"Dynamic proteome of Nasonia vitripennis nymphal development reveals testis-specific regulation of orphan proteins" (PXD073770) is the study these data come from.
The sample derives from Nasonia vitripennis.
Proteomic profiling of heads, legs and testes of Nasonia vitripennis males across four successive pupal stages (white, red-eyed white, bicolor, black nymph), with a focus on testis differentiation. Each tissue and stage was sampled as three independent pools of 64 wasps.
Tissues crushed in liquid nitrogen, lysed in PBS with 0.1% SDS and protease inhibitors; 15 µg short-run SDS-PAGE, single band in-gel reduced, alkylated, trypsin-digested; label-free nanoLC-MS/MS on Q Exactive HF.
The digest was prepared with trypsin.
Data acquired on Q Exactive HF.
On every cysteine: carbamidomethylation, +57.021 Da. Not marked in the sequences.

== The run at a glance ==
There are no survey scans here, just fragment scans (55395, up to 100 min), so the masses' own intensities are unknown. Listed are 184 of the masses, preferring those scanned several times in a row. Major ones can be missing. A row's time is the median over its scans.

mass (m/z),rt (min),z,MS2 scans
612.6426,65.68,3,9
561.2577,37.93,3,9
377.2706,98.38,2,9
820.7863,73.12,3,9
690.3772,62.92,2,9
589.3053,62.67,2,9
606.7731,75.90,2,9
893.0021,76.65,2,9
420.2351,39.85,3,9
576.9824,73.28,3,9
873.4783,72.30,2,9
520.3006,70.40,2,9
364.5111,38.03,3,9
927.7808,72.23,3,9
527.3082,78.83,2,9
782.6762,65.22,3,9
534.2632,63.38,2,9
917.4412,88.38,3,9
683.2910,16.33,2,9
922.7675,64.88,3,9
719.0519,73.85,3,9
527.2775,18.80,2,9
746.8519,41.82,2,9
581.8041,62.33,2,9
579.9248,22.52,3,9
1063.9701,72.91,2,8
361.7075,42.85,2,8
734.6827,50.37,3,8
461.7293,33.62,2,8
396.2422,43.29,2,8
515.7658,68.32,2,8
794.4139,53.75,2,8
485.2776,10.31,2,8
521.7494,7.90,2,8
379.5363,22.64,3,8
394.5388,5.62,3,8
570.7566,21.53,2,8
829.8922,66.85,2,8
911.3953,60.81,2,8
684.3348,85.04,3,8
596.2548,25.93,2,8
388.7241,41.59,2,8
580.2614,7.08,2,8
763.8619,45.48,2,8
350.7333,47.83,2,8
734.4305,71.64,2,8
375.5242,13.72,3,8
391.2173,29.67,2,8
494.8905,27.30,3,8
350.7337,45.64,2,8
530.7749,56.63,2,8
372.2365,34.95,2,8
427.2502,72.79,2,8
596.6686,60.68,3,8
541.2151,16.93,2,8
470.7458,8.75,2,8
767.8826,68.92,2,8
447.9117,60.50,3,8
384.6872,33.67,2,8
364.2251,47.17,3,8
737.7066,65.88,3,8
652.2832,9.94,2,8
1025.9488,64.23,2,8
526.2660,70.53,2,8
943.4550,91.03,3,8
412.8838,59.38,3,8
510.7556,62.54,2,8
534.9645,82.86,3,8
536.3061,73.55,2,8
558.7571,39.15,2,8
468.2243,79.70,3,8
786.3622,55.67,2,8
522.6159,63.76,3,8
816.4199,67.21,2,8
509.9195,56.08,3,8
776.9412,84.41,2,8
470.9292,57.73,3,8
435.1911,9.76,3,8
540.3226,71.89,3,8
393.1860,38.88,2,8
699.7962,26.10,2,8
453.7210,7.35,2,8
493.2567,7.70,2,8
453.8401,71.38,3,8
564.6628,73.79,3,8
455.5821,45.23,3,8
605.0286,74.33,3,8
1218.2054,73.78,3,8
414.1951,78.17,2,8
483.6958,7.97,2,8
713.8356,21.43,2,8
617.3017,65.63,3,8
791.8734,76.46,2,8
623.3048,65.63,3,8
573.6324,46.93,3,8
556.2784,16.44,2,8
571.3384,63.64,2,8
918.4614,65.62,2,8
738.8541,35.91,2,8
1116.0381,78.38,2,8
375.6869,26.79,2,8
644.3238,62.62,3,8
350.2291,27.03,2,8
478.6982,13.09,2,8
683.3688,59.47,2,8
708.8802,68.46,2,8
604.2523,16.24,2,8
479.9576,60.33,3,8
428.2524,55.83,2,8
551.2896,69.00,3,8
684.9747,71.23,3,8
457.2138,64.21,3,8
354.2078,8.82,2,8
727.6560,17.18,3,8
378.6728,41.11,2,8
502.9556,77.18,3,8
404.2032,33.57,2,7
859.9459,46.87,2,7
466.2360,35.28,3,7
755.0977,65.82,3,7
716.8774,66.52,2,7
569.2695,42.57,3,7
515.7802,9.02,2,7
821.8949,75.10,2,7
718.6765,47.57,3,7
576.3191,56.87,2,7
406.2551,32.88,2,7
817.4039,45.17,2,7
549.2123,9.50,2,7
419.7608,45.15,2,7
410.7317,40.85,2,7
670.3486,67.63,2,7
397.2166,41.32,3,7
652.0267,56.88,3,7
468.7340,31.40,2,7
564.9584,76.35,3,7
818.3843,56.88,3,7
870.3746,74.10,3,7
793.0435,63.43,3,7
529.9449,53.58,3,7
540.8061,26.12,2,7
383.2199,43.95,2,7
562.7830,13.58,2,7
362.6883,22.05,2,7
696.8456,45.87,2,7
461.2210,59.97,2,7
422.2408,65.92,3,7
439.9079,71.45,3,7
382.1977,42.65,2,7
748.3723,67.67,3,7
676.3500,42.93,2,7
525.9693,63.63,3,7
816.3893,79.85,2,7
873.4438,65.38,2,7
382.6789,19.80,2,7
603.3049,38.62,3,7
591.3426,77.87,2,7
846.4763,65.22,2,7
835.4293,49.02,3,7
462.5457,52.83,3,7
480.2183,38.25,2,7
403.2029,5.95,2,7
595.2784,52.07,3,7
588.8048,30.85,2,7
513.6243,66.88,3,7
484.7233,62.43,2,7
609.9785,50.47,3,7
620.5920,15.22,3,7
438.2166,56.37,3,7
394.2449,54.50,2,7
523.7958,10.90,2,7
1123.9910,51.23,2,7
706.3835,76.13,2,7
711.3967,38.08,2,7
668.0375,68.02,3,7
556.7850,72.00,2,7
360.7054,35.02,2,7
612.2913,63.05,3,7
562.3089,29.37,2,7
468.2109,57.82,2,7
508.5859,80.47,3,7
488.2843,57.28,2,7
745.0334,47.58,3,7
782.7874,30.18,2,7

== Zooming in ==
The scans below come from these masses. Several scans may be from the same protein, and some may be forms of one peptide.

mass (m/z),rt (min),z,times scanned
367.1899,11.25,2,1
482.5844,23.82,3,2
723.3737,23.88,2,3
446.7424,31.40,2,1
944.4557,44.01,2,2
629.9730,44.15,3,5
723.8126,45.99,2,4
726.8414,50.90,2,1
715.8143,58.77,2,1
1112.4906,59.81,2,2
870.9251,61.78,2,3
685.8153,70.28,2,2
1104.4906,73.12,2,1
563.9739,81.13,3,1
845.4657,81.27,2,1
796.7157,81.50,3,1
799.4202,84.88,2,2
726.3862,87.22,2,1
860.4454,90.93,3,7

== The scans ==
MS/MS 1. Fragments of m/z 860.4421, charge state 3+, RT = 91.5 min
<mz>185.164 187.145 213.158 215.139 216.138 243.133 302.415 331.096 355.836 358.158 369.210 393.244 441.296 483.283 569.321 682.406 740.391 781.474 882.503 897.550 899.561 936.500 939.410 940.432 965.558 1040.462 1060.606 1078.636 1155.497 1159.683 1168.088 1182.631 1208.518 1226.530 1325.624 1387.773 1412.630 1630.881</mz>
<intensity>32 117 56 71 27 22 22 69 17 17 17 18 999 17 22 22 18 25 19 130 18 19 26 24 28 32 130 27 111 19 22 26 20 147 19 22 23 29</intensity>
ID: LVLEQVVTTIASVADTCEEQFVK, probability 0.90
From: TOG domain-containing protein (100114314, A0A7M7G908)
Annotated peaks:
185.16 → a2
213.16 → b2
393.24 → y3
682.41 → b6
781.47 → b7
939.41 → y7
965.56 → b9-H2O
1040.46 → y8
1078.64 → b10-H2O
1155.50 → y9
1208.52 → y10-H2O
1226.53 → y10
1325.62 → y11
1412.63 → y12

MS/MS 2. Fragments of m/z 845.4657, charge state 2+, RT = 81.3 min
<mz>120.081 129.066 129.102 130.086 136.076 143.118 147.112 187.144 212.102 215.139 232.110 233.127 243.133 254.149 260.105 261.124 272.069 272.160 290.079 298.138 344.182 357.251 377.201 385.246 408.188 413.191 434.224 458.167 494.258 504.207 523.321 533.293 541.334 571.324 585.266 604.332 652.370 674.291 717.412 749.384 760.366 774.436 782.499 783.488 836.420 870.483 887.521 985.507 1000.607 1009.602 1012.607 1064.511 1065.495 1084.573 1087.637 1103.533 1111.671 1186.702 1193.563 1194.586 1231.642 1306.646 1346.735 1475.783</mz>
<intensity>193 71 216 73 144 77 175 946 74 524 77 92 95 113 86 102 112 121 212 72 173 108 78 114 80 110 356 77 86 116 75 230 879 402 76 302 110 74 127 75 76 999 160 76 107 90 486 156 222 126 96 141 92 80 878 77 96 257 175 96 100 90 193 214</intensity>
ID: TIECVSLIGLAVGTEK, probability 0.90
From: TOG domain-containing protein (100114314, A0A7M7G908)
Annotated peaks:
129.10 → y1-H2O
130.09 → y1-NH3
147.11 → y1
187.14 → a2
215.14 → b2
232.11 → internal CV-CO
243.13 → internal IE
260.11 → internal CV
272.07 → internal EC-H2O
290.08 → internal EC
344.18 → b3
377.20 → y3
434.22 → y4
504.21 → b4
533.29 → y5
585.27 → b5-H2O
604.33 → y6
717.41 → y7
774.44 → y8
870.48 → y9-NH3
887.52 → y9
1000.61 → y10
1087.64 → y11
1186.70 → y12
1346.74 → y13
1475.78 → y14

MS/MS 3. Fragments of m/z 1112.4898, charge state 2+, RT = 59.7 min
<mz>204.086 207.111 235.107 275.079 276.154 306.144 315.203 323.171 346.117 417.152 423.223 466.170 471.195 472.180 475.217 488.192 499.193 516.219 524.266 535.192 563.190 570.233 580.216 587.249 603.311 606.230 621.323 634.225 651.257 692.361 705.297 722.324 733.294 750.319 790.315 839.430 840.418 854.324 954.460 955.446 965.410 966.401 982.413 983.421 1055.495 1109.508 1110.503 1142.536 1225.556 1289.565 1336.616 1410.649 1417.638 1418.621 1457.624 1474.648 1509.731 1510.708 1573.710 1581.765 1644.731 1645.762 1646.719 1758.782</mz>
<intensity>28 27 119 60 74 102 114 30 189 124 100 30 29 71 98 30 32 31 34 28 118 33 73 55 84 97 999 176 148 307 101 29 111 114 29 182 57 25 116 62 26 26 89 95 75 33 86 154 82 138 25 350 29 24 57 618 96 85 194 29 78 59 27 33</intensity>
ID: YAACNAVGQM(ox)STDFAPTFEK, probability 0.99
From: TOG domain-containing protein (100114314, A0A7M7G908)
Annotated peaks:
207.11 → a2
235.11 → b2
275.08 → internal CN
276.15 → y2
306.14 → b3
346.12 → internal ACN
417.15 → internal AACN
423.22 → y3
466.17 → b4
475.22 → internal PTFE
524.27 → y4
563.19 → b5-NH3
580.22 → b5
603.31 → y5-H2O
621.32 → y5
634.23 → b6-NH3
651.26 → b6
692.36 → y6
722.32 → a7
733.29 → b7-NH3
750.32 → b7
790.32 → b8-NH3
839.43 → y7
954.46 → y8
1055.50 → y9
1142.54 → y10
1289.57 → y11
1410.65 → y13-CH4SO
1417.64 → y12
1457.62 → y13-NH3
1474.65 → y13
1573.71 → y14
1644.73 → y15
1758.78 → y16

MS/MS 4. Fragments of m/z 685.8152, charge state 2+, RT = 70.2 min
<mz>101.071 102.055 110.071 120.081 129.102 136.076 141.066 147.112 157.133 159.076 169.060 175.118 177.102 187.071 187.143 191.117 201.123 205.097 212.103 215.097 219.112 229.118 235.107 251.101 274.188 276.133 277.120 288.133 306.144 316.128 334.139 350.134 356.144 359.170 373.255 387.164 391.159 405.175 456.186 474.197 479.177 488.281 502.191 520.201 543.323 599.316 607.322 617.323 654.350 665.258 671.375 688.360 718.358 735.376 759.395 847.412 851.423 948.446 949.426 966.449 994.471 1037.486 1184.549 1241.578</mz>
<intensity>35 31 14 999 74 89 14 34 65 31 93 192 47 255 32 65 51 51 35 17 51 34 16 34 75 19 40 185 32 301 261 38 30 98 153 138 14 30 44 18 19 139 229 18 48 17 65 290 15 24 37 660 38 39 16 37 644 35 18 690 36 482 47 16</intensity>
ID: EGFADYAEDVVR, probability 0.99
From: TOG domain-containing protein (100114314, A0A7M7G908)
Annotated peaks:
102.06 → a1
120.08 → imm F
136.08 → imm Y
159.08 → a2
169.06 → b2-H2O
175.12 → y1
177.10 → internal GF-CO
187.07 → b2
191.12 → internal FA-CO
205.10 → internal GF
219.11 → internal FA
235.11 → internal YA
274.19 → y2
276.13 → internal GFA
306.14 → a3
316.13 → b3-H2O
334.14 → b3
350.13 → internal ADY
373.26 → y3
387.16 → b4-H2O
391.16 → internal GFAD
405.18 → b4
479.18 → internal DYAE
488.28 → y4
502.19 → b5-H2O
520.20 → b5
599.32 → y5-H2O
617.32 → y5
665.26 → b6-H2O
688.36 → y6
851.42 → y7
948.45 → y8-H2O
949.43 → y8-NH3
966.45 → y8
1037.49 → y9
1184.55 → y10
1241.58 → y11

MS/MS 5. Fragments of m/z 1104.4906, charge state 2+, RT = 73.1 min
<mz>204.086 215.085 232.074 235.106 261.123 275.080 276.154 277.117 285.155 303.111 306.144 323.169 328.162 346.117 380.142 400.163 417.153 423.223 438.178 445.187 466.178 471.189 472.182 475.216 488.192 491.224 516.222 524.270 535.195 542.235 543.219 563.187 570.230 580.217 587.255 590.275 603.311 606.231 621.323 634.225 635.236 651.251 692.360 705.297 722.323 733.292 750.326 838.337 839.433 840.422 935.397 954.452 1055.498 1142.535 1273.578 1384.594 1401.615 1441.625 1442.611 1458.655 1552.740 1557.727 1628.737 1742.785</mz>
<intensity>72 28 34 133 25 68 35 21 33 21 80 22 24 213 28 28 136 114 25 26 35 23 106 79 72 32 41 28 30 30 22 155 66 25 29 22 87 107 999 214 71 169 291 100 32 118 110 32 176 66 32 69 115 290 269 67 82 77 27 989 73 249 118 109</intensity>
Against scan 3, this peptide measures about 16.00 Da lighter. Shared peaks include that scan's y3, y4, y5, y6, y7, y8, y9 and y10. Shifted by that mass: scan 3's y11 to 1273.58, y12 to 1401.62, y13 to 1458.66, y14 to 1557.73, y15 to 1628.74.
ID: YAACNAVGQMSTDFAPTFEK, probability 0.99
From: TOG domain-containing protein (100114314, A0A7M7G908)
Annotated peaks:
232.07 → internal AC
235.11 → b2
275.08 → internal CN
276.15 → y2
277.12 → internal FE
285.16 → internal NAV
303.11 → internal AAC
306.14 → b3
346.12 → internal ACN
417.15 → internal AACN
423.22 → y3
438.18 → a4
445.19 → internal CNAV
466.18 → b4
475.22 → internal PTFE
524.27 → y4
563.19 → b5-NH3
580.22 → b5
603.31 → y5-H2O
621.32 → y5
634.23 → b6-NH3
651.25 → b6
692.36 → y6
722.32 → a7
733.29 → b7-NH3
750.33 → b7
839.43 → y7
935.40 → b9
954.45 → y8
1055.50 → y9
1142.54 → y10
1273.58 → y11
1384.59 → y12-NH3
1401.62 → y12
1441.63 → y13-NH3
1458.66 → y13
1557.73 → y14
1628.74 → y15
1742.79 → y16

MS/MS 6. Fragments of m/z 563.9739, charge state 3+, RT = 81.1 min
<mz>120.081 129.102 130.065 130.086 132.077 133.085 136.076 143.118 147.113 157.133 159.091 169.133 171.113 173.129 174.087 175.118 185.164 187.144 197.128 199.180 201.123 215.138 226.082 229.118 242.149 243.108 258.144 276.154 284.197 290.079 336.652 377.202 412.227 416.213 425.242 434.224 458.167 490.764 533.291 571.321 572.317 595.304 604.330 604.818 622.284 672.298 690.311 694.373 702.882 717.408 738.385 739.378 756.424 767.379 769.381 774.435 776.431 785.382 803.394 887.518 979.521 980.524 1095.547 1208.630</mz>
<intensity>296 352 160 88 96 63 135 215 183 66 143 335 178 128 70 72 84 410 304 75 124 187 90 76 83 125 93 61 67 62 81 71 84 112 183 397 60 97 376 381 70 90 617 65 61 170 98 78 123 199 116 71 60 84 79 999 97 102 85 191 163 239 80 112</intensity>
The same neutral mass as scan 2, in a different charge state and at about the same time. Shared peaks include scan 2's y1, y3, y4, y5, y6, y7, y8 and y9.
ID: TIECVSLIGLAVGTEK, probability 0.99
From: TOG domain-containing protein (100114314, A0A7M7G908)
Annotated peaks:
129.10 → y1-H2O
130.09 → y1-NH3
147.11 → y1
173.13 → internal SL-CO
187.14 → a2
197.13 → b2-H2O
201.12 → internal SL
215.14 → b2
242.15 → internal GLA
258.14 → y2-H2O
276.15 → y2
290.08 → internal EC
377.20 → y3
416.21 → y4-H2O
434.22 → y4
533.29 → y5
604.33 → y6
672.30 → b6-H2O
690.31 → b6
717.41 → y7
738.39 → y14^2
756.42 → y8-H2O
774.44 → y8
785.38 → b7-H2O
803.39 → b7
887.52 → y9
Probably co-isolated: LGIPVLDPLDLEHQK (3+), giving b2 171.11, b3 284.20, y3 412.23, y6 769.38, y8 979.52

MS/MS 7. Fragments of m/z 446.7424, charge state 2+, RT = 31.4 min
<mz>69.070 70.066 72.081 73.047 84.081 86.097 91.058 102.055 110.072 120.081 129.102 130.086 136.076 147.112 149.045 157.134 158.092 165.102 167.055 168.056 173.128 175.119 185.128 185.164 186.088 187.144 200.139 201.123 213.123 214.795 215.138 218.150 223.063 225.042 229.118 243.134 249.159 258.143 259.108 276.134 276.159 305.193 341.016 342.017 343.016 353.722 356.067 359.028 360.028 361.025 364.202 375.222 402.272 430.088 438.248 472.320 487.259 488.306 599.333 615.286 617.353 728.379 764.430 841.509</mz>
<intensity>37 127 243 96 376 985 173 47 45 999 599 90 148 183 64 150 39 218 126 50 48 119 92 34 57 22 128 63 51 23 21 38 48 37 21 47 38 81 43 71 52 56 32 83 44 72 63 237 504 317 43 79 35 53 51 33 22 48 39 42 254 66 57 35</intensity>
ID: FQELVEK, probability 0.99
From: TOG domain-containing protein (100114314, A0A7M7G908)
Annotated peaks:
72.08 → imm V
84.08 → imm K-NH3
86.10 → imm L/I
102.06 → imm E
120.08 → imm F
129.10 → y1-H2O
130.09 → y1-NH3
147.11 → y1
258.14 → y2-H2O
259.11 → b2-NH3
276.13 → b2
364.20 → y6-H2O^2
375.22 → y3
488.31 → y4
599.33 → y5-H2O
617.35 → y5
728.38 → y6-NH3

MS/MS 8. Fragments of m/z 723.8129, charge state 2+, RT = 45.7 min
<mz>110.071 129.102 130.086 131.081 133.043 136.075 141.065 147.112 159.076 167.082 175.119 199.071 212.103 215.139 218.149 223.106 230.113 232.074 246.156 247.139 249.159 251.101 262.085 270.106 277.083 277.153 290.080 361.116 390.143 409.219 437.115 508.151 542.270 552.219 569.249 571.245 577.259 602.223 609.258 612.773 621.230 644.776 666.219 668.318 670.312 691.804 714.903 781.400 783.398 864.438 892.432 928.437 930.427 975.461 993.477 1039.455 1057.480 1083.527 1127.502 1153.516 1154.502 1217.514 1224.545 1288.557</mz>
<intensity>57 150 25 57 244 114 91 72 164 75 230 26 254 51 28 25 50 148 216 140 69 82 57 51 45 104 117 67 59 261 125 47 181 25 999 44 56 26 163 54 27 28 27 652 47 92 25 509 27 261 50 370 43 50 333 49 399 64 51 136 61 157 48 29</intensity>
ID: ASACEM(ox)LVCYAR, probability 0.99
From: TOG domain-containing protein (100114314, A0A7M7G908)
Annotated peaks:
131.08 → a2
133.04 → imm C(cam)
136.08 → imm Y
141.07 → b2-H2O
159.08 → b2
175.12 → y1
212.10 → b3-H2O
230.11 → b3
232.07 → internal AC
246.16 → y2
262.09 → internal CE-CO
277.08 → internal EM(ox)
290.08 → internal CE
361.12 → internal ACE
390.14 → b4
409.22 → y3
437.12 → internal CEM(ox)
508.15 → internal ACEM(ox)
552.22 → y4-NH3
569.25 → y4
577.26 → y9-CH4SO^2
602.22 → b6-CH4SO
609.26 → y9^2
612.77 → y10-CH4SO^2
644.78 → y10^2
666.22 → b6
668.32 → y5
781.40 → y6
864.44 → y7-CH4SO
928.44 → y7
993.48 → y8-CH4SO
1057.48 → y8
1153.52 → y9-CH4SO
1217.51 → y9
1224.55 → y10-CH4SO
1288.56 → y10

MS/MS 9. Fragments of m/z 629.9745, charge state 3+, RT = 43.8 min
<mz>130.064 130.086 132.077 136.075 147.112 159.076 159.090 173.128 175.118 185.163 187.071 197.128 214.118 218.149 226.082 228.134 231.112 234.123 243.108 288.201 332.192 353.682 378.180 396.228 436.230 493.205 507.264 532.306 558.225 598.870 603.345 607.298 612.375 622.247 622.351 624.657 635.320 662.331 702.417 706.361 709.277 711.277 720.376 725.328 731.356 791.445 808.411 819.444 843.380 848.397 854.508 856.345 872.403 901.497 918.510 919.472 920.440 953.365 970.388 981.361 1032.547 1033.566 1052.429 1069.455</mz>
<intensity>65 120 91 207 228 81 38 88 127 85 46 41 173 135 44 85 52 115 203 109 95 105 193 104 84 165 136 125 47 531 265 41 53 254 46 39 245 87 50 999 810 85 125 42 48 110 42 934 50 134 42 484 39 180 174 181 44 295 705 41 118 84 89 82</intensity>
ID: VQAHAGAALVNFSEDCAK, probability 0.99
From: TOG domain-containing protein (100114314, A0A7M7G908)
Annotated peaks:
130.09 → y1-NH3
147.11 → y1
214.12 → internal VN
218.15 → y2
228.13 → b2
353.68 → b8^2
378.18 → y3
436.23 → b4
493.21 → y4
507.26 → b5
622.25 → y5
635.32 → b7
706.36 → b8
709.28 → y6
791.45 → a9
819.44 → b9
856.35 → y7
918.51 → b10
953.37 → y8-NH3
970.39 → y8
1032.55 → b11
1052.43 → y9-NH3
1069.46 → y9

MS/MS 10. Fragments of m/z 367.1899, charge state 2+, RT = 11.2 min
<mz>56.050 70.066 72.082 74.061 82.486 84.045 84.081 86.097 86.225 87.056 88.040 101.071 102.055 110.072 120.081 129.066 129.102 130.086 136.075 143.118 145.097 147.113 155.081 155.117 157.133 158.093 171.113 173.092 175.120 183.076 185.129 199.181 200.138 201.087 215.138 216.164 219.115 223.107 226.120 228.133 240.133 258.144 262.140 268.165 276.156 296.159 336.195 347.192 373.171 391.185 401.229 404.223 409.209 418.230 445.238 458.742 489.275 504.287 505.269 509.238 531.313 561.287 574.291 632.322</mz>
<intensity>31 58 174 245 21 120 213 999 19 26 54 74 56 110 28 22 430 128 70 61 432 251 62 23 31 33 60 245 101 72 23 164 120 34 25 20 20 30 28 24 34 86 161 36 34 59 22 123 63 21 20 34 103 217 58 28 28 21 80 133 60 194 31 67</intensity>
ID: TAGLEDK, probability 0.99
From: TOG domain-containing protein (100114314, A0A7M7G908)
Annotated peaks:
74.06 → a1
84.05 → imm E-H2O
84.08 → imm K-NH3
86.10 → imm L/I
88.04 → imm D
101.07 → internal AG-CO
102.06 → imm E
129.07 → internal AG
129.10 → y1-H2O
130.09 → y1-NH3
143.12 → internal GL-CO
145.10 → a2
147.11 → y1
155.08 → b2-H2O
171.11 → internal GL
173.09 → b2
262.14 → y2
373.17 → y3-H2O
391.19 → y3
561.29 → y5
632.32 → y6

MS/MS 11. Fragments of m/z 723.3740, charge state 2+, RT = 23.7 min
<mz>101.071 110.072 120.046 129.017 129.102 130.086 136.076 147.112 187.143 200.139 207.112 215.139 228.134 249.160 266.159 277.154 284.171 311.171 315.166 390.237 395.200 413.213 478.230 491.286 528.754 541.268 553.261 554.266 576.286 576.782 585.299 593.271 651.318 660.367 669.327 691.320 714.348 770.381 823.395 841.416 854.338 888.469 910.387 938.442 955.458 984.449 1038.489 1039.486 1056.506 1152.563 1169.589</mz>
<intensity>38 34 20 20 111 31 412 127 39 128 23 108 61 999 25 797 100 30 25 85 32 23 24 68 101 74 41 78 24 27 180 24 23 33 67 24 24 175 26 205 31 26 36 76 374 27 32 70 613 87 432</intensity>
ID: YIITNATQQEHK, probability 0.99
From: TOG domain-containing protein (100114314, A0A7M7G908)
Annotated peaks:
101.07 → imm Q
110.07 → imm H
129.10 → y1-H2O
130.09 → y1-NH3
136.08 → imm Y
147.11 → y1
187.14 → internal IT-CO
215.14 → internal IT
249.16 → a2
266.16 → y2-H2O
277.15 → b2
284.17 → y2
390.24 → b3
395.20 → y3-H2O
413.21 → y3
478.23 → y8^2
491.29 → b4
528.75 → y9^2
541.27 → y4
576.29 → y10-H2O^2
576.78 → y10-NH3^2
585.30 → y10^2
651.32 → y5-H2O
669.33 → y5
770.38 → y6
823.40 → y7-H2O
841.42 → y7
938.44 → y8-NH3
955.46 → y8
1038.49 → y9-H2O
1039.49 → y9-NH3
1056.51 → y9
1152.56 → y10-NH3
1169.59 → y10

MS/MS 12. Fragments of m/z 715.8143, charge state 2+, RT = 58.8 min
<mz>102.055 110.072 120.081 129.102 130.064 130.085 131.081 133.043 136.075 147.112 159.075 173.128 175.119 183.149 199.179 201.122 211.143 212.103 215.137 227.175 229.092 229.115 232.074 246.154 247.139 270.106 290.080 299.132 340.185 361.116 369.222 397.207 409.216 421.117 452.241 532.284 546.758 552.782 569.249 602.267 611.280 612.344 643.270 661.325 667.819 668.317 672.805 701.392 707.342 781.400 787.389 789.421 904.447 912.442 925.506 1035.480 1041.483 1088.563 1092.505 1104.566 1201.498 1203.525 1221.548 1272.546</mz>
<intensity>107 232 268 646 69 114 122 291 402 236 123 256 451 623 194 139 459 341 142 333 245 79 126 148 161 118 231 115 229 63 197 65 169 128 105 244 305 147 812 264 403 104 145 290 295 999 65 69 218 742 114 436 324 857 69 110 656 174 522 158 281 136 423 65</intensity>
Compared with scan 8, this peptide measures about 16.00 Da lighter. Recurring here: that scan's b2, y1, y2, y3, y4, y5 and y6. Moved by the same mass: that scan's y7 to 912.44, y8 to 1041.48, y10 to 1272.55.
ID: ASACEMLVCYAR, probability 0.99
From: TOG domain-containing protein (100114314, A0A7M7G908)
Annotated peaks:
102.06 → imm E
131.08 → a2
133.04 → imm C(cam)
136.08 → imm Y
159.08 → b2
175.12 → y1
212.10 → b3-H2O
246.15 → y2
361.12 → internal ACE
409.22 → y3
421.12 → internal CEM
569.25 → y4
668.32 → y5
781.40 → y6
912.44 → y7
1041.48 → y8
1272.55 → y10

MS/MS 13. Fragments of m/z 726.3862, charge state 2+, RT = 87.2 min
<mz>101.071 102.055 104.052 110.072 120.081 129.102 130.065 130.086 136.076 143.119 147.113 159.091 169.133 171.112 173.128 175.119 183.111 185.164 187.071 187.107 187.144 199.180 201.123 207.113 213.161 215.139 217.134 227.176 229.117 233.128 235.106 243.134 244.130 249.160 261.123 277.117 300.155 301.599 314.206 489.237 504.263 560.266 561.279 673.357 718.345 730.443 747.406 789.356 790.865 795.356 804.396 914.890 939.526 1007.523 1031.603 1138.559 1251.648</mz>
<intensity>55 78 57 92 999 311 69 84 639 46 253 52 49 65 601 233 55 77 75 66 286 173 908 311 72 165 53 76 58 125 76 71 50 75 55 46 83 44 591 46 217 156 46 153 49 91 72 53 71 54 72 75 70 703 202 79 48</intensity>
ID: SILMPYLDAIMGK, probability 0.90
From: TOG domain-containing protein (100114314, A0A7M7G908)
Annotated peaks:
104.05 → imm M
129.10 → y1-H2O
130.09 → y1-NH3
136.08 → imm Y
147.11 → y1
173.13 → a2
183.11 → b2-H2O
187.07 → internal DA
187.11 → y2-NH3
199.18 → internal IL-CO
201.12 → b2
227.18 → internal IL
229.12 → internal LD
233.13 → internal PY-CO
261.12 → internal PY
300.16 → internal LDA
314.21 → b3
489.24 → internal PYLD
504.26 → y9^2
561.28 → y10-NH3^2
673.36 → internal PYLDAI
747.41 → y7
1007.52 → y9
1138.56 → y10
1251.65 → y11

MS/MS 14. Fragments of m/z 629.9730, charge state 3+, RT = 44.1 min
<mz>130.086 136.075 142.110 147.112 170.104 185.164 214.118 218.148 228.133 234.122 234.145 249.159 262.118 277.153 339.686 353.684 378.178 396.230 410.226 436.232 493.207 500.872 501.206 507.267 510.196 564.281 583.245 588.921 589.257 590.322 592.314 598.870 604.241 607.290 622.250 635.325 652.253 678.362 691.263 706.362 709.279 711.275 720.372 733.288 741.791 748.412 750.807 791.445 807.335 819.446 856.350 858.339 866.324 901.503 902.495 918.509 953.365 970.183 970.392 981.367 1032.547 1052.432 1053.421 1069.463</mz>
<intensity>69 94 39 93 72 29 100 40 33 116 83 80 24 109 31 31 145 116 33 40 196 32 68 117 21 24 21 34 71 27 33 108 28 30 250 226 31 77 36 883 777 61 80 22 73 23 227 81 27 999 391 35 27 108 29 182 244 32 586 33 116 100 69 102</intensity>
Same precursor as scan 9 and at about the same time. Shared peaks include that scan's y2, y3, y4, y5, y6, y7, y8 and y9.
ID: VQAHAGAALVNFSEDCAK, probability 0.99
From: TOG domain-containing protein (100114314, A0A7M7G908)
Annotated peaks:
130.09 → y1-NH3
147.11 → y1
214.12 → internal VN
218.15 → y2
228.13 → b2
234.12 → internal NF-CO
262.12 → internal NF
353.68 → b8^2
378.18 → y3
410.23 → b9^2
436.23 → b4
493.21 → y4
507.27 → b5
564.28 → b6
590.32 → b12^2
604.24 → y5-H2O
622.25 → y5
635.33 → b7
691.26 → y6-H2O
706.36 → b8
709.28 → y6
819.45 → b9
856.35 → y7
918.51 → b10
953.37 → y8-NH3
970.39 → y8
1032.55 → b11
1052.43 → y9-NH3
1069.46 → y9

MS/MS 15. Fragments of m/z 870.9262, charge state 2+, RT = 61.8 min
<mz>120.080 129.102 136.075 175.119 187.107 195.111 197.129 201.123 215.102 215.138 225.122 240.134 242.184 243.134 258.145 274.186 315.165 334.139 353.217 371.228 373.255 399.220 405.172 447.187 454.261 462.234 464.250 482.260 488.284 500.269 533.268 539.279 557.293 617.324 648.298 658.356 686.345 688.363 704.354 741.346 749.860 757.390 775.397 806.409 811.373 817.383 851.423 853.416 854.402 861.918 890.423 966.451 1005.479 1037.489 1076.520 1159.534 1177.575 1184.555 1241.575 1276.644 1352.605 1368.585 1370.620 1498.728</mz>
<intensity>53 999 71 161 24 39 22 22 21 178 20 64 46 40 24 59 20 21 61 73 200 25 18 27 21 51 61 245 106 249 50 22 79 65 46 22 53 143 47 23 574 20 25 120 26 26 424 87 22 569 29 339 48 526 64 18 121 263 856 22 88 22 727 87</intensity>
Compared with scan 4, this peptide measures about 370.22 Da heavier. Recurring here: scan 4's y4, y5, y6, y7, y8, y9, y10 and y11. Shifted by that mass: that scan's b2 to 557.29 (b5 here), b3 to 704.35 (b6 here), b4 to 775.40 (b7 here), b5 to 890.42 (b8 here).
ID: ELKEGFADYAEDVVR, probability 0.99
From: TOG domain-containing protein (100114314, A0A7M7G908)
Annotated peaks:
120.08 → imm F
136.08 → imm Y
175.12 → y1
187.11 → internal DV-CO
215.10 → internal DV
215.14 → a2
225.12 → b2-H2O
240.13 → internal KE-H2O
242.18 → internal LK
243.13 → b2
258.15 → internal KE
274.19 → y2
315.17 → internal KEG
334.14 → internal EGF
353.22 → b3-H2O
371.23 → b3
373.26 → y3
462.23 → internal KEGF
482.26 → b4-H2O
488.28 → y4
500.27 → b4
539.28 → b5-H2O
557.29 → b5
617.32 → y5
686.35 → b6-H2O
688.36 → y6
704.35 → b6
741.35 → y13-NH3^2
749.86 → y13^2
757.39 → b7-H2O
775.40 → b7
806.41 → y14^2
851.42 → y7
861.92 → precursor-H2O^2
890.42 → b8
966.45 → y8
1037.49 → y9
1184.56 → y10
1241.58 → y11
1352.61 → y12-H2O
1368.59 → b12
1370.62 → y12

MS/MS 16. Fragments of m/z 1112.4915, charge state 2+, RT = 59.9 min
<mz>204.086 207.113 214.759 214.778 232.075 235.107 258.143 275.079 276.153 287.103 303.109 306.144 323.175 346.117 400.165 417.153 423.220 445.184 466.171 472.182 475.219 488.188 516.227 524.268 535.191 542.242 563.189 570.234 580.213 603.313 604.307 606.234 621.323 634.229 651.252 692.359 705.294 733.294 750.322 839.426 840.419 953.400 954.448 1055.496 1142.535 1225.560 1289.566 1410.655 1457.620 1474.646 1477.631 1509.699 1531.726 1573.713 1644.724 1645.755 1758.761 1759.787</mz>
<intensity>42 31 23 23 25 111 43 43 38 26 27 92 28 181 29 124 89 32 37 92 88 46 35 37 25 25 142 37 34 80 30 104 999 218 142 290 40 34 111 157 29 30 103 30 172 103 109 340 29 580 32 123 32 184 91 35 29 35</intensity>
The same precursor as scan 3 and at about the same time. The peaks in common include that scan's y6, y7, y8, y9, y10, y11, y13 and y14.
ID: YAACNAVGQM(ox)STDFAPTFEK, probability 0.99
From: TOG domain-containing protein (100114314, A0A7M7G908)
Annotated peaks:
207.11 → a2
232.08 → internal AC
235.11 → b2
258.14 → y2-H2O
275.08 → internal CN
276.15 → y2
303.11 → internal AAC
306.14 → b3
346.12 → internal ACN
417.15 → internal AACN
423.22 → y3
445.18 → internal CNAV
466.17 → b4
475.22 → internal PTFE
524.27 → y4
563.19 → b5-NH3
580.21 → b5
603.31 → y5-H2O
621.32 → y5
634.23 → b6-NH3
651.25 → b6
692.36 → y6
733.29 → b7-NH3
750.32 → b7
839.43 → y7
954.45 → y8
1055.50 → y9
1142.54 → y10
1225.56 → y11-CH4SO
1289.57 → y11
1410.66 → y13-CH4SO
1457.62 → y13-NH3
1474.65 → y13
1573.71 → y14

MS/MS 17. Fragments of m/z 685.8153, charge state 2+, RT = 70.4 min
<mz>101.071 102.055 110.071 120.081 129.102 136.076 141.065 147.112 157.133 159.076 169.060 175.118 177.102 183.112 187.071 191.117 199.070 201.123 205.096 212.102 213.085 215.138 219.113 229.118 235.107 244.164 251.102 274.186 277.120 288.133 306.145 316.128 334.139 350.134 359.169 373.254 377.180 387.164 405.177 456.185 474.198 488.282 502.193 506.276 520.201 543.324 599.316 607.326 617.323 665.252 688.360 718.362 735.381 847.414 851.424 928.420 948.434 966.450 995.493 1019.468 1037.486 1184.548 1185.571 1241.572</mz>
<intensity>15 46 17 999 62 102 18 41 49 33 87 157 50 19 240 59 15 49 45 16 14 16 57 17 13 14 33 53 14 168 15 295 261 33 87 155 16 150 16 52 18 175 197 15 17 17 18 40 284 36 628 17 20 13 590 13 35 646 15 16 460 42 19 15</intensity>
Same precursor as scan 4 and at about the same time. Recurring here: that scan's y4, y5, y6, y7, y8, y9, y10 and y11.
ID: EGFADYAEDVVR, probability 0.99
From: TOG domain-containing protein (100114314, A0A7M7G908)
Annotated peaks:
102.06 → a1
120.08 → imm F
136.08 → imm Y
159.08 → a2
169.06 → b2-H2O
175.12 → y1
177.10 → internal GF-CO
187.07 → b2
191.12 → internal FA-CO
205.10 → internal GF
219.11 → internal FA
235.11 → internal YA
274.19 → y2
306.15 → a3
316.13 → b3-H2O
334.14 → b3
350.13 → internal ADY
373.25 → y3
377.18 → a4
387.16 → b4-H2O
405.18 → b4
488.28 → y4
502.19 → b5-H2O
520.20 → b5
599.32 → y5-H2O
617.32 → y5
665.25 → b6-H2O
688.36 → y6
851.42 → y7
948.43 → y8-H2O
966.45 → y8
1019.47 → y9-H2O
1037.49 → y9
1184.55 → y10
1241.57 → y11

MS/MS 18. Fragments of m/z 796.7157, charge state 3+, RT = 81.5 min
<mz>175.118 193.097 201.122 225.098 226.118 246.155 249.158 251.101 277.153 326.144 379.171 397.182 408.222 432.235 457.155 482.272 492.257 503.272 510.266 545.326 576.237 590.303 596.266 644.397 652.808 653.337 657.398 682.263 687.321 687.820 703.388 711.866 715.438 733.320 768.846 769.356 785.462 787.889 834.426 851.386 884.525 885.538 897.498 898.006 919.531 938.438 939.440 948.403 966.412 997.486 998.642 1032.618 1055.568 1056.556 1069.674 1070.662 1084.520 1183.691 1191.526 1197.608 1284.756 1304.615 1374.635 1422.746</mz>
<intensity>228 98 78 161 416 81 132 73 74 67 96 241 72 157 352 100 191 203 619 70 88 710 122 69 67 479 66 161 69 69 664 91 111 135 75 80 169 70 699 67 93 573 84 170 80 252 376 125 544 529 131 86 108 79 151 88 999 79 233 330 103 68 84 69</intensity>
ID: SHTALPEDDPQLSYMISAWAR, probability 0.99
From: TOG domain-containing protein (100114314, A0A7M7G908)
Annotated peaks:
175.12 → y1
201.12 → internal LS
225.10 → b2
226.12 → internal PQ
246.16 → y2
251.10 → internal SY
326.14 → b3
379.17 → b4-H2O
397.18 → b4
432.24 → y3
457.16 → internal PEDD
482.27 → a5
492.26 → b5-H2O
503.27 → y4
510.27 → b5
590.30 → y5
596.27 → b11^2
652.81 → b12^2
682.26 → internal PEDDPQ
687.32 → b13-H2O^2
687.82 → b13-H2O^2 isotope
703.39 → y6
711.87 → y12^2
768.85 → b14-H2O^2
834.43 → y7
851.39 → b8
948.40 → b9-H2O
966.41 → b9
997.49 → y8
1084.52 → y9
1191.53 → b11
1197.61 → y10
1304.62 → b12

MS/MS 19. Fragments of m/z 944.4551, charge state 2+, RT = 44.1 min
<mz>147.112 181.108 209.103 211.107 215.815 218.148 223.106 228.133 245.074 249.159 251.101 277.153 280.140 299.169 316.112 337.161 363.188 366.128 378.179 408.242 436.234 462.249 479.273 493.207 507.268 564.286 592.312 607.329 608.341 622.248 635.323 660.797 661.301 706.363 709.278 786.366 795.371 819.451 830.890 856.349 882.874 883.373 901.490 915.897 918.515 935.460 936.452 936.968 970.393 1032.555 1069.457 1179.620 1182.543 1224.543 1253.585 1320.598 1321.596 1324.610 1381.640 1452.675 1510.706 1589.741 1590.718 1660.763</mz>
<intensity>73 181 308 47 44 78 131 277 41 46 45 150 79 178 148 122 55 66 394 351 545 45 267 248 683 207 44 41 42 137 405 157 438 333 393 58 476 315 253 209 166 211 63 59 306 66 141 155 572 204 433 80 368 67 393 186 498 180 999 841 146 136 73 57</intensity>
The same neutral mass as scan 14, in a different charge state and at about the same time. Shared peaks include scan 14's y2, y3, y4, y5, y6, y7, y8 and y9.
ID: VQAHAGAALVNFSEDCAK, probability 0.99
From: TOG domain-containing protein (100114314, A0A7M7G908)
Annotated peaks:
147.11 → y1
181.11 → internal AH-CO
209.10 → internal AH
211.11 → b2-NH3
218.15 → y2
228.13 → b2
245.07 → internal ED
280.14 → internal AHA
299.17 → b3
337.16 → internal QAH
378.18 → y3
436.23 → b4
479.27 → a5
493.21 → y4
507.27 → b5
564.29 → b6
607.33 → a7
622.25 → y5
635.32 → b7
706.36 → b8
709.28 → y6
786.37 → y15-H2O^2
795.37 → y15^2
819.45 → b9
830.89 → y16^2
856.35 → y7
901.49 → b10-NH3
918.52 → b10
935.46 → precursor-H2O^2
970.39 → y8
1032.56 → b11
1069.46 → y9
1179.62 → b12
1182.54 → y10
1253.59 → y11
1324.61 → y12
1381.64 → y13
1452.68 → y14
1510.71 → b15
1589.74 → y15
1660.76 → y16

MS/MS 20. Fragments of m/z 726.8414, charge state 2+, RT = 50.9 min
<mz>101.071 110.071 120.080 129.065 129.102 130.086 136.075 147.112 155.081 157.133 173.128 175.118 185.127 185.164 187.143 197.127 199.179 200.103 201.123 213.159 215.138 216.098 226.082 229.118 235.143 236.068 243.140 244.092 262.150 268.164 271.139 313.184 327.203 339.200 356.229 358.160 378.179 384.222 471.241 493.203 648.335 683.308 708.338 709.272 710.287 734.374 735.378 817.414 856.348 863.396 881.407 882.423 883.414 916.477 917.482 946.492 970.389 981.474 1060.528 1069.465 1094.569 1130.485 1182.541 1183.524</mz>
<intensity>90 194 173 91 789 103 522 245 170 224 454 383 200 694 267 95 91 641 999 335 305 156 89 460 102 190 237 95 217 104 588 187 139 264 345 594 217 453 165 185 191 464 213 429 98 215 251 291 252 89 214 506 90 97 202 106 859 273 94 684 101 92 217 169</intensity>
Against scan 19, this peptide measures about 435.23 Da lighter. Recurring here: scan 19's y1, y3, y4, y6, y7, y8, y9 and y10. Shifted by that mass: that scan's b8 to 271.14 (b4 here), b9 to 384.22 (b5 here).
ID: AGAALVNFSEDCAK, probability 0.99
From: TOG domain-containing protein (100114314, A0A7M7G908)
Annotated peaks:
101.07 → a2
120.08 → imm F
129.07 → b2
129.10 → y1-H2O
130.09 → y1-NH3
147.11 → y1
200.10 → b3
201.12 → y2-NH3
271.14 → b4
313.18 → internal GAAL
327.20 → internal LVN
356.23 → a5
378.18 → y3
384.22 → b5
493.20 → y4
709.27 → y6
856.35 → y7
970.39 → y8
1069.47 → y9
1182.54 → y10

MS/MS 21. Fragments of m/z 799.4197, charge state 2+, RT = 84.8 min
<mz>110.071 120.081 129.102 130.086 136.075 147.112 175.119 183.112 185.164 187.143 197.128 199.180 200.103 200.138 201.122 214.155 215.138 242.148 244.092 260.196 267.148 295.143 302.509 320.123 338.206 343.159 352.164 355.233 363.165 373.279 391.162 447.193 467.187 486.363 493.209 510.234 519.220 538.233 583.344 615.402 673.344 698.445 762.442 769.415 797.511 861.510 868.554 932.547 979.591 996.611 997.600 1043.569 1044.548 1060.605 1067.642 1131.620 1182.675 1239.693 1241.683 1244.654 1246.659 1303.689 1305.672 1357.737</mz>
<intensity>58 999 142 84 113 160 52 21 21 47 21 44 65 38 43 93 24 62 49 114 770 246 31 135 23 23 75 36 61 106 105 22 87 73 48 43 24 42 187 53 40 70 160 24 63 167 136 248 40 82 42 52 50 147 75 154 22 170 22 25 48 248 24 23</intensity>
ID: FFGDAQAVM(ox)ELLLK, probability 0.99
From: TOG domain-containing protein (100114314, A0A7M7G908)
Annotated peaks:
120.08 → imm F
129.10 → y1-H2O
130.09 → y1-NH3
147.11 → y1
200.10 → internal AQ
244.09 → internal GDA
260.20 → y2
267.15 → a2
295.14 → b2
320.12 → internal FGD
352.16 → b3
373.28 → y3
391.16 → internal FGDA
447.19 → internal AVM(ox)E
467.19 → b4
486.36 → y4
510.23 → a5
538.23 → b5
615.40 → y5
698.45 → y6-CH4SO
762.44 → y6
797.51 → y7-CH4SO
861.51 → y7
932.55 → y8
996.61 → y9-CH4SO
1043.57 → y9-NH3
1060.61 → y9
1067.64 → y10-CH4SO
1182.68 → y11-CH4SO
1239.69 → y12-CH4SO
1246.66 → y11
1303.69 → y12

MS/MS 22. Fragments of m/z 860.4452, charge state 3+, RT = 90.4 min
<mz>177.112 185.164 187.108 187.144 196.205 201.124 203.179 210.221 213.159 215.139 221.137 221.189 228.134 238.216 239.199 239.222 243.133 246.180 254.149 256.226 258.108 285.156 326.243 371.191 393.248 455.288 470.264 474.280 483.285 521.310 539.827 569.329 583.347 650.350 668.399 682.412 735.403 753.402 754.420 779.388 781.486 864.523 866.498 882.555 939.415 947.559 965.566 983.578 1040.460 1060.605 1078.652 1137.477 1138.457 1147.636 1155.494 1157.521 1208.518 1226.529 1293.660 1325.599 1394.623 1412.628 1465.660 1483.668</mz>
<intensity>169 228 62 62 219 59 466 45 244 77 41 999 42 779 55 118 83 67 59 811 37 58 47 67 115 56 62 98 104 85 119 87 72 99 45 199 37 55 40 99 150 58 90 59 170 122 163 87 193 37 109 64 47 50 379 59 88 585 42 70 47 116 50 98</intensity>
Same precursor as scan 1. Recurring here: that scan's b7, y3, y7, y8, y9, y10, y11 and y12.
ID: LVLEQVVTTIASVADTCEEQFVK, probability 0.99
From: TOG domain-containing protein (100114314, A0A7M7G908)
Annotated peaks:
185.16 → a2
187.11 → internal SV
187.14 → internal TI-CO
201.12 → internal VT
213.16 → b2
215.14 → internal TI
228.13 → internal QV
243.13 → internal LE
246.18 → y2
258.11 → internal EQ
326.24 → b3
371.19 → internal LEQ
393.25 → y3
455.29 → b4
521.31 → y4
583.35 → b5
650.35 → y5
682.41 → b6
779.39 → y6
781.49 → b7
864.52 → b8-H2O
939.42 → y7
965.57 → b9-H2O
983.58 → b9
1040.46 → y8
1078.65 → b10-H2O
1137.48 → y9-H2O
1138.46 → y9-NH3
1155.49 → y9
1208.52 → y10-H2O
1226.53 → y10
1325.60 → y11
1394.62 → y12-H2O
1412.63 → y12
1465.66 → y13-H2O
1483.67 → y13

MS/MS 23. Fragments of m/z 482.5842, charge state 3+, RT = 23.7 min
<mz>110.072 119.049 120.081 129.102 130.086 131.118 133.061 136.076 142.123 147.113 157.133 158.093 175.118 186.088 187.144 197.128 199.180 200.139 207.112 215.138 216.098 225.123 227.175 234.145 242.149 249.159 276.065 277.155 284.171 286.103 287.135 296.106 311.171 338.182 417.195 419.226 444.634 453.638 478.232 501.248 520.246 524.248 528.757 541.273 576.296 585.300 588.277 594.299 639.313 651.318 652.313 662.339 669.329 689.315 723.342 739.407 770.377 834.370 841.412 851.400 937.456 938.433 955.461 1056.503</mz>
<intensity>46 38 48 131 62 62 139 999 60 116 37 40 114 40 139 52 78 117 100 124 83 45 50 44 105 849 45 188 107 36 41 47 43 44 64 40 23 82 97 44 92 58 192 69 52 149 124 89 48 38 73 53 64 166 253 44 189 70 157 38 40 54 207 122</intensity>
The same neutral mass as scan 11, at another charge and at about the same time. Shared peaks include that scan's y5, y6, y7, y8, y8^2, y9, y9^2 and y10^2.
ID: YIITNATQQEHK, probability 0.99
From: TOG domain-containing protein (100114314, A0A7M7G908)
Annotated peaks:
110.07 → imm H
129.10 → y1-H2O
130.09 → y1-NH3
136.08 → imm Y
147.11 → y1
158.09 → internal NA-CO
186.09 → internal NA
187.14 → internal IT-CO
197.13 → internal IT-H2O
199.18 → internal II-CO
207.11 → y3^2
215.14 → internal IT
216.10 → internal TN
227.18 → internal II
249.16 → a2
277.16 → b2
284.17 → y2
287.14 → internal TNA
478.23 → y8^2
520.25 → y9-NH3^2
524.25 → y4-NH3
528.76 → y9^2
541.27 → y4
576.30 → y10-H2O^2
585.30 → y10^2
651.32 → y5-H2O
652.31 → y5-NH3
669.33 → y5
770.38 → y6
841.41 → y7
937.46 → y8-H2O
938.43 → y8-NH3
955.46 → y8
1056.50 → y9

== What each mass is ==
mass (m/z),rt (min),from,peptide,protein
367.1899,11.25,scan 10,TAGLEDK,TOG domain-containing protein (A0A7M7G908)
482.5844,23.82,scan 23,YIITNATQQEHK,TOG domain-containing protein (A0A7M7G908)
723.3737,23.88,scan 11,YIITNATQQEHK,TOG domain-containing protein (A0A7M7G908)
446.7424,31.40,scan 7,FQELVEK,TOG domain-containing protein (A0A7M7G908)
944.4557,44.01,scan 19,VQAHAGAALVNFSEDCAK,TOG domain-containing protein (A0A7M7G908)
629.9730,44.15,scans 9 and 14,VQAHAGAALVNFSEDCAK,TOG domain-containing protein (A0A7M7G908)
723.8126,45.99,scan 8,ASACEM(ox)LVCYAR,TOG domain-containing protein (A0A7M7G908)
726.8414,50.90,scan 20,AGAALVNFSEDCAK,TOG domain-containing protein (A0A7M7G908)
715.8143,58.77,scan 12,ASACEMLVCYAR,TOG domain-containing protein (A0A7M7G908)
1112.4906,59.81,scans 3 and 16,YAACNAVGQM(ox)STDFAPTFEK,TOG domain-containing protein (A0A7M7G908)
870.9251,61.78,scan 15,ELKEGFADYAEDVVR,TOG domain-containing protein (A0A7M7G908)
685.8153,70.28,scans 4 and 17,EGFADYAEDVVR,TOG domain-containing protein (A0A7M7G908)
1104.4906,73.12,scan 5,YAACNAVGQMSTDFAPTFEK,TOG domain-containing protein (A0A7M7G908)
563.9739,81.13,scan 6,TIECVSLIGLAVGTEK,TOG domain-containing protein (A0A7M7G908)
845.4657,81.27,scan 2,TIECVSLIGLAVGTEK,TOG domain-containing protein (A0A7M7G908)
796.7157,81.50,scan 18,SHTALPEDDPQLSYMISAWAR,TOG domain-containing protein (A0A7M7G908)
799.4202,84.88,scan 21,FFGDAQAVM(ox)ELLLK,TOG domain-containing protein (A0A7M7G908)
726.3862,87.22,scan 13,SILMPYLDAIMGK,TOG domain-containing protein (A0A7M7G908)
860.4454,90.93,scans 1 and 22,LVLEQVVTTIASVADTCEEQFVK,TOG domain-containing protein (A0A7M7G908)

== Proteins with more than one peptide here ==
- Scans 1, 2, 3, 4, 5, 6, 7, 8, 9, 10, 11, 12, 13, 14, 15, 16, 17, 18, 19, 20, 21, 22 and 23: 14 peptides of TOG domain-containing protein (100114314, A0A7M7G908). These scans cover residues 416-435, 457-487, 496-502, 506-528, 539-550, 556-606 and 668-701 of its 1096 residues.